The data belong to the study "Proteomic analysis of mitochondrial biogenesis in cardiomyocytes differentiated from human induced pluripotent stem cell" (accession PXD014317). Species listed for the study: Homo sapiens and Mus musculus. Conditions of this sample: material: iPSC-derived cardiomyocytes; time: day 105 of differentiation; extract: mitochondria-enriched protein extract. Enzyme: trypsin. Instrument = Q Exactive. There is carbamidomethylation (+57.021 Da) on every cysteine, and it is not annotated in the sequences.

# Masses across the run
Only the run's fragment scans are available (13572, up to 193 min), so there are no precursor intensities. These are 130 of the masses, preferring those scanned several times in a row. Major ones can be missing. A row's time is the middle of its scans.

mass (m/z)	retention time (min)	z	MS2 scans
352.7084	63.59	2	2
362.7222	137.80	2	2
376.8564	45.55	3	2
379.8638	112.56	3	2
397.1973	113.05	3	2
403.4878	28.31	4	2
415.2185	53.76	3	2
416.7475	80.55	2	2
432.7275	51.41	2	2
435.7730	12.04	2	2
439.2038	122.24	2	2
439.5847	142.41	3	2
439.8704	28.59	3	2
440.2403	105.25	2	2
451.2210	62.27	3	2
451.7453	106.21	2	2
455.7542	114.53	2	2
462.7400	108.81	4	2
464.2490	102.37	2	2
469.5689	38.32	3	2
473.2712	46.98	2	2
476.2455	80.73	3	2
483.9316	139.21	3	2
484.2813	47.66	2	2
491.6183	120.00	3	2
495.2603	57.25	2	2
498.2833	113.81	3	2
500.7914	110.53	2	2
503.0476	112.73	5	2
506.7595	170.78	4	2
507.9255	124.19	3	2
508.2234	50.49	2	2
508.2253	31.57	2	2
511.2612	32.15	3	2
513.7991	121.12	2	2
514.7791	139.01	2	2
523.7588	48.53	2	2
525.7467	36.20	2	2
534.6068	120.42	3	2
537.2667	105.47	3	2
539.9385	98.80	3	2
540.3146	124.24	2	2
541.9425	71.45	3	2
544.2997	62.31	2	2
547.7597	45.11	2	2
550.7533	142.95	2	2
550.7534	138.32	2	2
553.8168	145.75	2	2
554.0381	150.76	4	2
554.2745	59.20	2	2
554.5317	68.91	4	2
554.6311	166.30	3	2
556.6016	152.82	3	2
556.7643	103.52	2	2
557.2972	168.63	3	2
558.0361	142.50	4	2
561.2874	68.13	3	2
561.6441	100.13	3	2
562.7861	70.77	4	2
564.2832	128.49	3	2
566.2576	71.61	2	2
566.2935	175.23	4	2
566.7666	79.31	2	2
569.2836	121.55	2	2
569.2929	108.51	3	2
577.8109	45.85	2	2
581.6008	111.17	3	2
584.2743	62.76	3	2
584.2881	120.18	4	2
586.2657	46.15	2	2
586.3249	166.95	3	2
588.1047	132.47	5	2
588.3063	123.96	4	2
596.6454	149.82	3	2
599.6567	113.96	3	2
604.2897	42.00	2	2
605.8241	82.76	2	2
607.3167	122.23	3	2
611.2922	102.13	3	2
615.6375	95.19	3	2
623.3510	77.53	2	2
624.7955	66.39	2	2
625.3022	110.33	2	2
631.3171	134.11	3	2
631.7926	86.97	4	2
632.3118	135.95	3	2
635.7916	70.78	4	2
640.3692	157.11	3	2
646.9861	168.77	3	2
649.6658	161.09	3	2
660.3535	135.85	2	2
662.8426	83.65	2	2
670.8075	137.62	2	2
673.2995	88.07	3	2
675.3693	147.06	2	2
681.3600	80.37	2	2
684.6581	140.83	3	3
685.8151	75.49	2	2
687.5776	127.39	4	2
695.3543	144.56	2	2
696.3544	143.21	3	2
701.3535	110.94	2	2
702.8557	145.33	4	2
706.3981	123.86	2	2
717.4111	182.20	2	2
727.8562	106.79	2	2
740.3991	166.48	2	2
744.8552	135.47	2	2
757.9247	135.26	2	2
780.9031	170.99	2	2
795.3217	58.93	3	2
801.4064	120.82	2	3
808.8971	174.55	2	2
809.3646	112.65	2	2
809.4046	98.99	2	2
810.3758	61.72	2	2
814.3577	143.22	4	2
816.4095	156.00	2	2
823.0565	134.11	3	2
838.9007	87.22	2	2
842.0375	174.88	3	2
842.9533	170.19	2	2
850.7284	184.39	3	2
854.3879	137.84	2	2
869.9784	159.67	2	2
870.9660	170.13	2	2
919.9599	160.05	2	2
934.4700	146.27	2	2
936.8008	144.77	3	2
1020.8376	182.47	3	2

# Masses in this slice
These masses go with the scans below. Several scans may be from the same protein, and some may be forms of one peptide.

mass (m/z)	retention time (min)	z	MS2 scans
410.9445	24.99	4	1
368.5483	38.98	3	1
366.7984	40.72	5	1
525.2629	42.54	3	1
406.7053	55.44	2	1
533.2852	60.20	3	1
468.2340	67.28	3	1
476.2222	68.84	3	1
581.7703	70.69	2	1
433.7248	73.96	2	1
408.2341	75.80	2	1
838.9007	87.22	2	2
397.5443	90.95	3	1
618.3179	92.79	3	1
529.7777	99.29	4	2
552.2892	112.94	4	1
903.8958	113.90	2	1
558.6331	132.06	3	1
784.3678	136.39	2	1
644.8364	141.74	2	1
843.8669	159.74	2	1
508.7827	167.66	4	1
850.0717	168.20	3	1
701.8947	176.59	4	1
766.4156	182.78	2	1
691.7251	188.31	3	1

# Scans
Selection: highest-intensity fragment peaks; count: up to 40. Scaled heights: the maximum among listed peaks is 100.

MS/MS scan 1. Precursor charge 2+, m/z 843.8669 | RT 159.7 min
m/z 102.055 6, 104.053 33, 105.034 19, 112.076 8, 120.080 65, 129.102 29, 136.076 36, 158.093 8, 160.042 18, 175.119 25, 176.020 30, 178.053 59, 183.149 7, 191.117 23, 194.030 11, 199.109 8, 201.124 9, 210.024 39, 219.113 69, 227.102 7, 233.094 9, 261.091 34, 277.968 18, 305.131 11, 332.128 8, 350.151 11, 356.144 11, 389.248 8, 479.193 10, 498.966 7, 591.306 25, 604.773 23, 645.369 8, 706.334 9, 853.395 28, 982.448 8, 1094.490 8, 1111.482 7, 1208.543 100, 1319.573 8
Top hit: FAMEPEEFDSDTLR, 99%
Matched peaks: 175.12 [y1], 389.25 [y3], 591.31 [y5], 706.33 [y6], 853.40 [y7], 982.45 [y8], 1111.48 [y9], 1208.54 [y10], 604.77 [y10 2+], 219.11 [b2], 350.15 [b3], 479.19 [b4], 158.09 [y1-NH3], 1319.57 [y11-H2O], 191.12 [a2], 199.11 [internal EP-CO], 227.10 [internal EP], 233.09 [internal ME-CO], 261.09 [internal ME], 332.13 [internal AME], 356.14 [internal EPE], 102.06 [imm(E)], 104.05 [imm(M)], 120.08 [imm(F)]

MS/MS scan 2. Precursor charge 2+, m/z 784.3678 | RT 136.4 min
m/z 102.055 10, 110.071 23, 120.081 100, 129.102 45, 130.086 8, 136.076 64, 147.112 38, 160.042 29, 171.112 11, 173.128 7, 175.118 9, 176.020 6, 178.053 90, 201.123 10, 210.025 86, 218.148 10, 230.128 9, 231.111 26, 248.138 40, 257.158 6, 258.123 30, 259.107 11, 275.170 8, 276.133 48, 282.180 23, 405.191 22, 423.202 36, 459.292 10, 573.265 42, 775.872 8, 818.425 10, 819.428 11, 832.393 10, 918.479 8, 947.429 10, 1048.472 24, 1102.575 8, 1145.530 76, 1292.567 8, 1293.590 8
Top hit: QFFPTDEDEIGAAK, 99%
Matched peaks: 147.11 [y1], 218.15 [y2], 459.29 [y5], 832.39 [y8], 947.43 [y9], 1048.47 [y10], 1145.53 [y11], 573.27 [y11 2+], 276.13 [b2], 423.20 [b3], 129.10 [y1-H2O], 130.09 [y1-NH3], 201.12 [y2-NH3], 258.12 [b2-H2O], 259.11 [b2-NH3], 405.19 [b3-H2O], 248.14 [a2], 171.11 [internal IG], 102.06 [imm(E)], 120.08 [imm(F)]

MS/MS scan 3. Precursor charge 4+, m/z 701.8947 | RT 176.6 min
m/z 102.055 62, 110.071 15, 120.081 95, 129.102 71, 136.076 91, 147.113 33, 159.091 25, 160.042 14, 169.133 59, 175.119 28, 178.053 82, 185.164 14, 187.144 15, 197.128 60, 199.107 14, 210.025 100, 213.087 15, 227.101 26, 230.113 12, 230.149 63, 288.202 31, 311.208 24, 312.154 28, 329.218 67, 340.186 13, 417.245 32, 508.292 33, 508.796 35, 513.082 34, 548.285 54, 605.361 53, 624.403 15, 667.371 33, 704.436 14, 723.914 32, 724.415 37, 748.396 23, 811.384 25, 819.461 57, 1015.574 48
Top hit: TKVPVVKEPEPEIITEPVDVPTFLK, 90%
Matched peaks: 147.11 [y1], 605.36 [y5], 704.44 [y6], 819.46 [y7], 1015.57 [y9], 508.29 [y9 2+], 230.15 [b2], 329.22 [b3], 624.40 [b6], 667.37 [b12 2+], 723.91 [b13 2+], 129.10 [y1-H2O], 311.21 [b3-H2O], 312.15 [internal PVD], 340.19 [internal PEI], 102.06 [imm(E)], 120.08 [imm(F)], 508.80 [y9 2+ 13C], 724.42 [b13 2+ 13C]

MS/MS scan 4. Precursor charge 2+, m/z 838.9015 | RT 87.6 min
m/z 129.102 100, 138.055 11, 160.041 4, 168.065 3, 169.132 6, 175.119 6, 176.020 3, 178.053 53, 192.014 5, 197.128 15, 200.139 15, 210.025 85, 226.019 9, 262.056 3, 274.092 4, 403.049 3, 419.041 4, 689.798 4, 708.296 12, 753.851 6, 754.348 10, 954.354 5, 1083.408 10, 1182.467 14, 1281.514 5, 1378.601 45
Top hit: VAKPVVEMDGDEMTR, 99%
Matched peaks: 175.12 [y1], 708.30 [y6], 954.35 [y8], 1083.41 [y9], 1182.47 [y10], 1378.60 [y12], 689.80 [y12 2+], 753.85 [y13 2+], 754.35 [y13 2+ 13C]

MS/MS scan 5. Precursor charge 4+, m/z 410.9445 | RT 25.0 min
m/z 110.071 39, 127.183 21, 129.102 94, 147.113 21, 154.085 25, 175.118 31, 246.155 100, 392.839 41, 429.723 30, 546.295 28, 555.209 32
Top hit: ADHSGSLDPTNKGDAR, 90%
Matched peaks: 175.12 [y1], 246.16 [y2], 546.30 [y5], 429.72 [y8 2+], 555.21 [b6], 110.07 [imm(H)]

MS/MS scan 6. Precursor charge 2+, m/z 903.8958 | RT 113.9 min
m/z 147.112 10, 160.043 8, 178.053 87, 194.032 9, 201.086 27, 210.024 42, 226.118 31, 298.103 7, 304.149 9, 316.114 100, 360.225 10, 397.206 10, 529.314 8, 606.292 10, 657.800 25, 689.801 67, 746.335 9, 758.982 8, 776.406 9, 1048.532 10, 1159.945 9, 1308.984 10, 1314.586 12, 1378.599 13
Top hit: AEDLPQM[Oxidation]DDAVMDNVK, 90%
Matched peaks: 147.11 [y1], 360.23 [y3], 606.29 [y5], 776.41 [y7], 1378.60 [y12], 689.80 [y12 2+], 746.34 [y13 2+], 201.09 [b2], 316.11 [b3], 657.80 [y12-CH4SO 2+], 298.10 [b3-H2O], 226.12 [internal PQ]

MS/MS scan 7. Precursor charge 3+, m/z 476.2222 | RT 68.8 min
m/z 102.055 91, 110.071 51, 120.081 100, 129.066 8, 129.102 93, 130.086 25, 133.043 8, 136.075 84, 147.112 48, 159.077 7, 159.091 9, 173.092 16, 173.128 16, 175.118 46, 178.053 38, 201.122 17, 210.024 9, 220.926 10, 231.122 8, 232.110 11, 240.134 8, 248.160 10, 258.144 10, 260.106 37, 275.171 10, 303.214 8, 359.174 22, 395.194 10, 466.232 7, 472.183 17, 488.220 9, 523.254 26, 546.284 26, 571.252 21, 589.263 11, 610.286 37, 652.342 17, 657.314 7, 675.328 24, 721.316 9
Top hit: VCVETVESGAM[Oxidation]TK, 99%
Matched peaks: 147.11 [y1], 248.16 [y2], 395.19 [y3], 466.23 [y4], 523.25 [y5], 610.29 [y6], 260.11 [b2], 359.17 [b3], 488.22 [b4], 589.26 [b5], 129.10 [y1-H2O], 130.09 [y1-NH3], 546.28 [y6-CH4SO], 675.33 [y7-CH4SO], 721.32 [y7-H2O], 571.25 [b5-H2O], 232.11 [a2], 102.06 [imm(E)], 133.04 [imm(C(cam))]

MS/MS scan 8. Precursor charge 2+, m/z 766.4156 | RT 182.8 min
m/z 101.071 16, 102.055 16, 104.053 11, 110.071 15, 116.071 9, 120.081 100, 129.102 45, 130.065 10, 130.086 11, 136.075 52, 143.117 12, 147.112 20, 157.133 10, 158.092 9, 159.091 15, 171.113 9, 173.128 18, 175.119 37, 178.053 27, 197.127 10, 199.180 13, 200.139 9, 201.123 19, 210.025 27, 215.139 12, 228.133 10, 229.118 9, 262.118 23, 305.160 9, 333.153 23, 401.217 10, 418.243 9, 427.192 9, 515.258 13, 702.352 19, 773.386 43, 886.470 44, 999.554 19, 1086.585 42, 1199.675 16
Top hit: GGFALSLLANAEAAAR, 99%
Matched peaks: 175.12 [y1], 702.35 [y7], 773.39 [y8], 886.47 [y9], 999.55 [y10], 1086.59 [y11], 1199.68 [y12], 262.12 [b3], 333.15 [b4], 158.09 [y1-NH3], 515.26 [b6-H2O], 305.16 [a4], 173.13 [internal LS-CO], 201.12 [internal LS], 102.06 [imm(E)], 120.08 [imm(F)]

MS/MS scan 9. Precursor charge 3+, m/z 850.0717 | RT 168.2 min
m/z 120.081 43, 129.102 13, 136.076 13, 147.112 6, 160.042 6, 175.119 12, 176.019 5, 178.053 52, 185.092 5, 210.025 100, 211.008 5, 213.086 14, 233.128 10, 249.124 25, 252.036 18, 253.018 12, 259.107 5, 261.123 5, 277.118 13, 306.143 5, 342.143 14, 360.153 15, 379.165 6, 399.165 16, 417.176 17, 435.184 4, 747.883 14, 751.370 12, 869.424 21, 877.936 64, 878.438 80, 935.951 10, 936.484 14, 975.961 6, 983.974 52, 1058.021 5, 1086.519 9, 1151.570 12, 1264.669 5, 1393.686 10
Top hit: EFTGFPDPYTELNTGKGEGVAYR, 99%
Matched peaks: 175.12 [y1], 751.37 [y7], 936.48 [y9], 1151.57 [y11], 1264.67 [y12], 1393.69 [y13], 747.88 [y14 2+], 877.94 [y16 2+], 983.97 [y18 2+], 277.12 [b2], 435.18 [b4], 869.42 [y16-NH3 2+], 259.11 [b2-H2O], 360.15 [b3-H2O], 417.18 [b4-H2O], 249.12 [a2], 185.09 [internal PD-CO], 213.09 [internal PD], 233.13 [internal PY-CO], 261.12 [internal PY], 306.14 [internal FTG], 120.08 [imm(F)], 136.08 [imm(Y)], 878.44 [y16 2+ 13C]

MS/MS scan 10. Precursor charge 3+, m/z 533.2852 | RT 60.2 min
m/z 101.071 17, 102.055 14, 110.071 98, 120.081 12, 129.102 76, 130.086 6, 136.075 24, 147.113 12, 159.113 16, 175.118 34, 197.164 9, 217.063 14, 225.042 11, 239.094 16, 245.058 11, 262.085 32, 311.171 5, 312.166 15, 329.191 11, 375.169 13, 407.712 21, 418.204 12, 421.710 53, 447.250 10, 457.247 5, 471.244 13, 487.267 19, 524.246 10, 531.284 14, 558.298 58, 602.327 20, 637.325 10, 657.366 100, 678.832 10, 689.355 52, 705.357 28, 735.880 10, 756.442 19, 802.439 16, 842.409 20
Top hit: KLDYGQHVVAGTPGR, 99%
Matched peaks: 175.12 [y1], 329.19 [y3], 487.27 [y5], 558.30 [y6], 657.37 [y7], 756.44 [y8], 447.25 [y9 2+], 678.83 [y13 2+], 705.36 [b6], 842.41 [b7], 421.71 [b7 2+], 471.24 [b8 2+], 312.17 [y3-NH3], 531.28 [y11-NH3 2+], 101.07 [imm(Q)], 110.07 [imm(H)], 136.08 [imm(Y)]

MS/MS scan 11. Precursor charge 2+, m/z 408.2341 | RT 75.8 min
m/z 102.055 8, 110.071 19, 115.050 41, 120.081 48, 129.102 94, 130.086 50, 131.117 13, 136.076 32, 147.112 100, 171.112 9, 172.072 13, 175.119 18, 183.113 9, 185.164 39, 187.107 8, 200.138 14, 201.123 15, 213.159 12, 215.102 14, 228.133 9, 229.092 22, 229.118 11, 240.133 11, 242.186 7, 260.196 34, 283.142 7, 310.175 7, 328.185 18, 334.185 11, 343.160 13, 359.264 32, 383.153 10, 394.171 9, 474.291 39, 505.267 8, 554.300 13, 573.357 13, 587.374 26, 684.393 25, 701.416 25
Top hit: GGNLDVLK, 99%
Matched peaks: 147.11 [y1], 260.20 [y2], 359.26 [y3], 474.29 [y4], 587.37 [y5], 701.42 [y6], 115.05 [b2], 229.09 [b3], 129.10 [y1-H2O], 130.09 [y1-NH3], 242.19 [y2-H2O], 684.39 [y6-NH3], 172.07 [internal GN], 185.16 [internal VL-CO], 187.11 [internal DV-CO], 200.14 [internal NL-CO], 201.12 [internal LD-CO], 213.16 [internal VL], 215.10 [internal DV], 228.13 [internal NL], 229.12 [internal LD], 328.19 [internal LDV], 343.16 [internal NLD]

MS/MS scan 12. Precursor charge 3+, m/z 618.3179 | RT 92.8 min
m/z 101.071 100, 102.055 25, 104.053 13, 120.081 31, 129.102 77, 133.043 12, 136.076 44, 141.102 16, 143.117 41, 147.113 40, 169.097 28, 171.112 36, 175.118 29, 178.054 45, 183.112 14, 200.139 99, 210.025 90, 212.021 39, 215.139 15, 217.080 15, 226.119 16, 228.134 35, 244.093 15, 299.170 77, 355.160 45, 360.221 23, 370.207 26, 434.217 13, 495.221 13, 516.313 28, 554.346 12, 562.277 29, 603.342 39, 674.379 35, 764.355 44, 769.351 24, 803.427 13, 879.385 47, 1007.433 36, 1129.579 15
Top hit: GLQAPAGEPTQEASGVAAAK, 99%
Matched peaks: 147.11 [y1], 360.22 [y4], 516.31 [y6], 603.34 [y7], 674.38 [y8], 803.43 [y9], 1129.58 [y12], 171.11 [b2], 299.17 [b3], 370.21 [b4], 129.10 [y1-H2O], 200.14 [y2-H2O], 143.12 [a2], 226.12 [internal PAG], 228.13 [internal GVA], 355.16 [internal PAGE], 101.07 [imm(Q)], 102.06 [imm(E)]

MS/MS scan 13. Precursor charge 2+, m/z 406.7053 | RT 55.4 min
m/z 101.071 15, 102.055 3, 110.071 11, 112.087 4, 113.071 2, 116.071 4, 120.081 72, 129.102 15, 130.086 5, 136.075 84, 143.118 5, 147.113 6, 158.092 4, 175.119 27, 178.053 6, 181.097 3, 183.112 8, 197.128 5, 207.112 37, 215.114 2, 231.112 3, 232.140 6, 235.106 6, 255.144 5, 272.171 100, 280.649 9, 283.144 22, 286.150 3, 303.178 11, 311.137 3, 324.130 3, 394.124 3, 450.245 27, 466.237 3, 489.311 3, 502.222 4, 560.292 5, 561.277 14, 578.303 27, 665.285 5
Top hit: AYQFAGR, 99%
Matched peaks: 175.12 [y1], 232.14 [y2], 303.18 [y3], 450.25 [y4], 578.30 [y5], 235.11 [b2], 158.09 [y1-NH3], 215.11 [y2-NH3], 286.15 [y3-NH3], 561.28 [y5-NH3], 207.11 [a2], 101.07 [imm(Q)], 112.09 [imm(R-NH3)], 120.08 [imm(F)], 136.08 [imm(Y)]

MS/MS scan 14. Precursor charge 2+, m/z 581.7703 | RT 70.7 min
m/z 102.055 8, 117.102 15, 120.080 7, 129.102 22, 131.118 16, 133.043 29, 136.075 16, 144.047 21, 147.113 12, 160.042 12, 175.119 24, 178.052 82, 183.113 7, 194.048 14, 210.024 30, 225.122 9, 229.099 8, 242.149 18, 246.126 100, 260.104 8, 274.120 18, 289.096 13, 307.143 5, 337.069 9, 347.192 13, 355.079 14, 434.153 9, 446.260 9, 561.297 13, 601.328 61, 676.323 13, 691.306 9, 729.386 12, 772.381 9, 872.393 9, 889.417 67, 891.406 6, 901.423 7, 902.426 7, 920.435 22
Top hit: CICQPSLER, 99%
Matched peaks: 175.12 [y1], 601.33 [y5], 729.39 [y6], 889.42 [y7], 274.12 [b2], 434.15 [b3], 872.39 [y7-NH3], 133.04 [a1], 246.13 [a2], 289.10 [internal CQ], 102.06 [imm(E)]

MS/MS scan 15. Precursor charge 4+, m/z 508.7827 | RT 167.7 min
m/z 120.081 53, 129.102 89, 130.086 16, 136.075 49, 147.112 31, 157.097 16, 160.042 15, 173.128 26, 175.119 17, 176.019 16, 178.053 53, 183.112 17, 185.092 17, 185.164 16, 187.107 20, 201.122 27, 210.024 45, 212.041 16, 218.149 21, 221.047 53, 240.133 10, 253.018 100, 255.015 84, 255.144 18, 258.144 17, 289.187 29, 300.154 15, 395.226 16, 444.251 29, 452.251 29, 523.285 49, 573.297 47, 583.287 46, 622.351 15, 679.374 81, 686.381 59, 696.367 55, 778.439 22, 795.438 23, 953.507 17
Top hit: KGFSYLVTGVTTVGVAYAAK, 99%
Matched peaks: 147.11 [y1], 218.15 [y2], 289.19 [y3], 452.25 [y4], 523.29 [y5], 622.35 [y6], 679.37 [y7], 778.44 [y8], 583.29 [b5], 696.37 [b6], 795.44 [b7], 953.51 [b9], 129.10 [y1-H2O], 130.09 [y1-NH3], 201.12 [y2-NH3], 157.10 [internal GV], 240.13 [internal VTG-H2O], 258.14 [internal VTG], 120.08 [imm(F)], 136.08 [imm(Y)]

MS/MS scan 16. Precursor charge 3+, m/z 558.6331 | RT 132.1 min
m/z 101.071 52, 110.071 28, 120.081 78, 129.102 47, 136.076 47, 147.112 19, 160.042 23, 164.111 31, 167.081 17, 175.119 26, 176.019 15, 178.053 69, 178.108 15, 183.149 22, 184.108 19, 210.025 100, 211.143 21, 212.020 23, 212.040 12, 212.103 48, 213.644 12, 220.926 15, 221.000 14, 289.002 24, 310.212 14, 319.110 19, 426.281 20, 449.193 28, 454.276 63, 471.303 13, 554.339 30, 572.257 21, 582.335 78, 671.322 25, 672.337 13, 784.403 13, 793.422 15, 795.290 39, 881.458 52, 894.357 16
Top hit: RTPVQPNPIVYMMK, 99%
Matched peaks: 147.11 [y1], 572.26 [y4], 671.32 [y5], 784.40 [y6], 881.46 [y7], 178.11 [b3 2+], 454.28 [b4], 582.34 [b5], 793.42 [b7], 129.10 [y1-H2O], 426.28 [a4], 554.34 [a5], 310.21 [internal PIV], 101.07 [imm(Q)], 136.08 [imm(Y)]

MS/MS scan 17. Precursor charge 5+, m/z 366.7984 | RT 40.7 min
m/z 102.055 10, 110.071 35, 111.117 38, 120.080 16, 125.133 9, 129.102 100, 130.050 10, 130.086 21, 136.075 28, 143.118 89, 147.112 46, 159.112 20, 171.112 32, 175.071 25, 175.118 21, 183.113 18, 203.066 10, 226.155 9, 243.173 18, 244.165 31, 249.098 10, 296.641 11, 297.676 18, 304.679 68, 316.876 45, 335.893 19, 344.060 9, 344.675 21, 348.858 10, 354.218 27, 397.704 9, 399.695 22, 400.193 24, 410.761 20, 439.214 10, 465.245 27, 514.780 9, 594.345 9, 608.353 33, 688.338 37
Top hit: KDLHDANTDLIGRHPK, 90%
Matched peaks: 147.11 [y1], 244.17 [y2], 594.35 [y5], 297.68 [y5 2+], 354.22 [y6 2+], 410.76 [y7 2+], 129.10 [y1-H2O], 130.09 [y1-NH3], 226.16 [y2-H2O], 296.64 [b5-NH3 2+], 439.21 [b8-H2O 2+], 110.07 [imm(H)]

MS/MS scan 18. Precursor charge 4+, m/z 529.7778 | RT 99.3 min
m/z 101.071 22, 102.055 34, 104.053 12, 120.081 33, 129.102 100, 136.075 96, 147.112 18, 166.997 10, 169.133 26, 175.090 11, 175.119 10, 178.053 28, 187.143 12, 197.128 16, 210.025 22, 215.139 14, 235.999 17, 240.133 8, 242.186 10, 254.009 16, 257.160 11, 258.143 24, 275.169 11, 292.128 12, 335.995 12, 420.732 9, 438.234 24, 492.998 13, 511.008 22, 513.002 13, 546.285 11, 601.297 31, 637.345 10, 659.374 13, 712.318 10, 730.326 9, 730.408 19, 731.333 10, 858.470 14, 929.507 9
Top hit: LKAYEDQTKPVLEYYQK, 90%
Matched peaks: 147.11 [y1], 275.17 [y2], 438.23 [y3], 601.30 [y4], 242.19 [b2], 637.35 [b11 2+], 129.10 [y1-H2O], 257.16 [y2-H2O], 258.14 [y2-NH3], 712.32 [y5-H2O], 101.07 [imm(Q)], 102.06 [imm(E)], 136.08 [imm(Y)]

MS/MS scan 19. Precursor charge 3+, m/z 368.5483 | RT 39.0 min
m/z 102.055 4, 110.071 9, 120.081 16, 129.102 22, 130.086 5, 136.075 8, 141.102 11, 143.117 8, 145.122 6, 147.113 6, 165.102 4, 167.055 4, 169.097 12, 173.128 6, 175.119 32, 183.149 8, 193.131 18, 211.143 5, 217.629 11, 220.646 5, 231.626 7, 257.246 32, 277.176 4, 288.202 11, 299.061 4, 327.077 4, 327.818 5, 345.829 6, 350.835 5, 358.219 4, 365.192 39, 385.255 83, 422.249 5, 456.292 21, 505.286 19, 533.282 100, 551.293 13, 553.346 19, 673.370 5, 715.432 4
Top hit: EPRPAPAPIR, 99%
Matched peaks: 175.12 [y1], 288.20 [y2], 385.26 [y3], 193.13 [y3 2+], 456.29 [y4], 553.35 [y5], 277.18 [y5 2+], 551.29 [b5], 365.19 [b3-H2O], 231.63 [b4-H2O 2+], 533.28 [b5-H2O], 102.06 [a1], 141.10 [internal PA-CO], 169.10 [internal PA], 183.15 [internal PI-CO], 211.14 [internal PI], 422.25 [internal PRPA]

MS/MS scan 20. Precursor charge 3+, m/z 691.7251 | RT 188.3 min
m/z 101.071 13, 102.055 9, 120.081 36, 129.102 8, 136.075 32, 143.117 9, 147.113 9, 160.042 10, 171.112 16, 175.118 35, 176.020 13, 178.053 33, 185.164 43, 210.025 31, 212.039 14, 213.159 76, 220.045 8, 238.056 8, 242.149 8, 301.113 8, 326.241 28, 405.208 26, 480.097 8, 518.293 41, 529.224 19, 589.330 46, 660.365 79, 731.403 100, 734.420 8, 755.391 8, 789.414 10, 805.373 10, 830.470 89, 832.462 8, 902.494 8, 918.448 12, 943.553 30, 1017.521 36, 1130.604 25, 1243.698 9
Top hit: VLIYNGQLDIIVAAALTER at M+1, 90%
Matched peaks: 175.12 [y1], 405.21 [y3], 518.29 [y4], 589.33 [y5], 731.40 [y7], 830.47 [y8], 943.55 [y9], 213.16 [b2], 326.24 [b3], 660.37 [b6], 185.16 [a2], 143.12 [internal VA-CO], 171.11 [internal VA], 242.15 [internal QL], 101.07 [imm(Q)], 102.06 [imm(E)], 136.08 [imm(Y)]

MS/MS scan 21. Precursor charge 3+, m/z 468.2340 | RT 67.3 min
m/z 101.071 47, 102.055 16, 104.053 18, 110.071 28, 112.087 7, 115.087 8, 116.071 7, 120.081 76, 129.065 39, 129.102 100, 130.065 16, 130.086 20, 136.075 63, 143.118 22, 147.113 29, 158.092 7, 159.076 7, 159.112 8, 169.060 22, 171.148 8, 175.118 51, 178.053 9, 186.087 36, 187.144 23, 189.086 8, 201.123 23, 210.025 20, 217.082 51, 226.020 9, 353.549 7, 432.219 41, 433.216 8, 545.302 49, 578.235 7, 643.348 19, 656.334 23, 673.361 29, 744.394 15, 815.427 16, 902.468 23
Top hit: GQSEVSAAQLQER, 99%
Matched peaks: 175.12 [y1], 432.22 [y3], 545.30 [y4], 673.36 [y5], 744.39 [y6], 815.43 [y7], 902.47 [y8], 186.09 [b2], 656.33 [y5-NH3], 169.06 [b2-NH3], 158.09 [a2], 101.07 [imm(Q)], 102.06 [imm(E)], 112.09 [imm(R-NH3)]

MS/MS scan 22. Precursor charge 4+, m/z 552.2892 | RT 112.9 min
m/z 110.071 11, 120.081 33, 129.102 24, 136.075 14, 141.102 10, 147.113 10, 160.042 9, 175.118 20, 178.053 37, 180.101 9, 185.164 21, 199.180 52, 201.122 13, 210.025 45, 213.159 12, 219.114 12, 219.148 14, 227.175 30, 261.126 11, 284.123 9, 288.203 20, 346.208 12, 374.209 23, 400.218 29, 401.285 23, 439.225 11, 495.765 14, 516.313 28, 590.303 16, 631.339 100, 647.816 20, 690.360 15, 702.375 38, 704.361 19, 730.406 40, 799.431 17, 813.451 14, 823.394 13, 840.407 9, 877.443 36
Top hit: LVEHSEQKVEDLPADDILR, 99%
Matched peaks: 175.12 [y1], 288.20 [y2], 401.29 [y3], 516.31 [y4], 631.34 [y5], 702.38 [y6], 799.43 [y7], 400.22 [y7 2+], 213.16 [b2], 823.39 [b7], 590.30 [b10 2+], 647.82 [b11 2+], 704.36 [b12 2+], 185.16 [a2], 199.18 [internal IL-CO], 227.18 [internal IL], 284.12 [internal PAD], 110.07 [imm(H)]

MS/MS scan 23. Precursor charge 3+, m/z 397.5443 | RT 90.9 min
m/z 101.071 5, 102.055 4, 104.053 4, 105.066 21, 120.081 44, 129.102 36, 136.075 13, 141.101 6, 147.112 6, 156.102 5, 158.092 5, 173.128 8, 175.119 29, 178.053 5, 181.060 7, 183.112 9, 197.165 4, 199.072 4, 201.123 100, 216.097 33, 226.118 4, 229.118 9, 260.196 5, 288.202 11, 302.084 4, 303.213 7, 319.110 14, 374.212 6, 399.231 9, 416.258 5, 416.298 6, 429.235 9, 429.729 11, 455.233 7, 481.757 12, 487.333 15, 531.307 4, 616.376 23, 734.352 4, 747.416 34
Top hit: DLSQMEALKR, 99%
Matched peaks: 175.12 [y1], 303.21 [y2], 416.30 [y3], 487.33 [y4], 616.38 [y5], 747.42 [y6], 374.21 [y6 2+], 481.76 [y8 2+], 229.12 [b2], 158.09 [y1-NH3], 429.24 [y7-H2O 2+], 429.73 [y7-NH3 2+], 201.12 [a2], 216.10 [internal SQ], 101.07 [imm(Q)], 102.06 [imm(E)], 104.05 [imm(M)]

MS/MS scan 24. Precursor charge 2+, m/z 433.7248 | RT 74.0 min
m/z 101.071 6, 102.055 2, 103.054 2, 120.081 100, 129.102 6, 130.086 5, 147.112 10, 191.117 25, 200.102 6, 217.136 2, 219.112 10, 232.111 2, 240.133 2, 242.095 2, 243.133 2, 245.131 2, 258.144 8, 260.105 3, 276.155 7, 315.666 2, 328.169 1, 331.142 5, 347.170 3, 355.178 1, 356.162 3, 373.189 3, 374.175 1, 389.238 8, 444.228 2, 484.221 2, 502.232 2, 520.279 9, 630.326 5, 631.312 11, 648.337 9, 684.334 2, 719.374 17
Top hit: FAQMLEK, 99%
Matched peaks: 147.11 [y1], 276.16 [y2], 389.24 [y3], 520.28 [y4], 648.34 [y5], 719.37 [y6], 219.11 [b2], 347.17 [b3], 129.10 [y1-H2O], 130.09 [y1-NH3], 258.14 [y2-H2O], 630.33 [y5-H2O], 631.31 [y5-NH3], 315.67 [y5-H2O 2+], 191.12 [a2], 200.10 [internal AQ], 217.14 [internal ML-CO], 232.11 [internal QM-CO], 243.13 [internal LE], 245.13 [internal ML], 260.11 [internal QM], 331.14 [internal AQM], 356.16 [internal MLE-H2O], 373.19 [internal QML], 374.18 [internal MLE], 444.23 [internal AQML], 502.23 [internal QMLE], 101.07 [imm(Q)], 102.06 [imm(E)], 120.08 [imm(F)]

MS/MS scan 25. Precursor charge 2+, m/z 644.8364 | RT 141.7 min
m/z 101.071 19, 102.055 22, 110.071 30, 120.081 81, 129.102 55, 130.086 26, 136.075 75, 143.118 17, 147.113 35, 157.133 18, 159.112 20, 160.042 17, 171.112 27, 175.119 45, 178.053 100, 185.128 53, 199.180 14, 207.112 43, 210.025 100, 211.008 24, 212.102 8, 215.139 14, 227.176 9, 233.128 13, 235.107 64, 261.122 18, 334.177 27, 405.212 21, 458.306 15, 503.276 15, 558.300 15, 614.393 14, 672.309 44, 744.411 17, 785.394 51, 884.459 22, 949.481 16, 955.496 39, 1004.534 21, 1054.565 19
Top hit: YAVAVLGYYNR, 99%
Matched peaks: 175.12 [y1], 672.31 [y5], 785.39 [y6], 884.46 [y7], 955.50 [y8], 1054.57 [y9], 235.11 [b2], 334.18 [b3], 405.21 [b4], 207.11 [a2], 136.08 [imm(Y)]

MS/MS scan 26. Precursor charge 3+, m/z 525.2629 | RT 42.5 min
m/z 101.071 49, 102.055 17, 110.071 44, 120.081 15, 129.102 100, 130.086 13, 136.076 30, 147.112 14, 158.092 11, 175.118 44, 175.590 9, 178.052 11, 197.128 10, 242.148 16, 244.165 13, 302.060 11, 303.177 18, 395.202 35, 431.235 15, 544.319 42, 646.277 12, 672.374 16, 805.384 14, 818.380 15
Top hit: LQM[Oxidation]EQQQQLQQR, 99%
Matched peaks: 175.12 [y1], 303.18 [y2], 431.24 [y3], 544.32 [y4], 672.37 [y5], 242.15 [b2], 646.28 [b5], 158.09 [y1-NH3], 101.07 [imm(Q)], 102.06 [imm(E)]

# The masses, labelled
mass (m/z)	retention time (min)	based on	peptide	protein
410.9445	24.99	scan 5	ADHSGSLDPTNKGDAR	GPRIN3
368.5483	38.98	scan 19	EPRPAPAPIR	TNNI3
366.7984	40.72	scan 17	KDLHDANTDLIGRHPK	SLC16A1
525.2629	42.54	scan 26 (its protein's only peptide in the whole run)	LQM[Oxidation]EQQQQLQQR	Tomm22 (rests on one peptide)
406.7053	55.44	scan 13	AYQFAGR	EMC2
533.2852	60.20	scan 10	KLDYGQHVVAGTPGR	EIF4A3
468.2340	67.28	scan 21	GQSEVSAAQLQER	GAS6
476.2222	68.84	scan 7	VCVETVESGAM[Oxidation]TK	IDH2
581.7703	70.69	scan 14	CICQPSLER	DYSF
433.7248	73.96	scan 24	FAQMLEK	IDH2
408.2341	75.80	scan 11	GGNLDVLK	ANKRD1
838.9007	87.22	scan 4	VAKPVVEMDGDEMTR	IDH2
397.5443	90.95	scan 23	DLSQMEALKR	DYSF
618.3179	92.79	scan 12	GLQAPAGEPTQEASGVAAAK	ABCD1
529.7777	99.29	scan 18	LKAYEDQTKPVLEYYQK	AK3
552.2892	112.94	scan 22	LVEHSEQKVEDLPADDILR	DYSF
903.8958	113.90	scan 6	AEDLPQM[Oxidation]DDAVMDNVK	DYSF
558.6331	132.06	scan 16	RTPVQPNPIVYMMK	NDUFB10
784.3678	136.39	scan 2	QFFPTDEDEIGAAK	P4HA2
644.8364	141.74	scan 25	YAVAVLGYYNR	ITGA11
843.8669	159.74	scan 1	FAMEPEEFDSDTLR	PDIA4
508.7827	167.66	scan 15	KGFSYLVTGVTTVGVAYAAK	UQCRFS1 (or a close relative)
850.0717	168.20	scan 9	EFTGFPDPYTELNTGKGEGVAYR	DYSF
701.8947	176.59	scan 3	TKVPVVKEPEPEIITEPVDVPTFLK	ANKRD1
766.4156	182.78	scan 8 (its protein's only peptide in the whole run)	GGFALSLLANAEAAAR	JPH2 (rests on one peptide)
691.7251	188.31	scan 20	VLIYNGQLDIIVAAALTER at M+1	CPVL

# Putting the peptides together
- Scans 3 and 11: 2 peptides of Ankyrin repeat domain-containing protein 1 (ANKRD1, Q15327). These scans cover residues 102-126 and 196-203 of its 319 residues.
- Scans 4, 7 and 24: 3 peptides of Isocitrate dehydrogenase [NADP], mitochondrial (IDH2, P48735). These scans cover residues 46-60 and 394-413 of its 452 residues.
- Scans 6, 9, 14, 22 and 23: 5 peptides of Dysferlin (DYSF, O75923). These scans cover residues 388-403, 531-553, 564-582, 1049-1058 and 1243-1251 of its 2080 residues.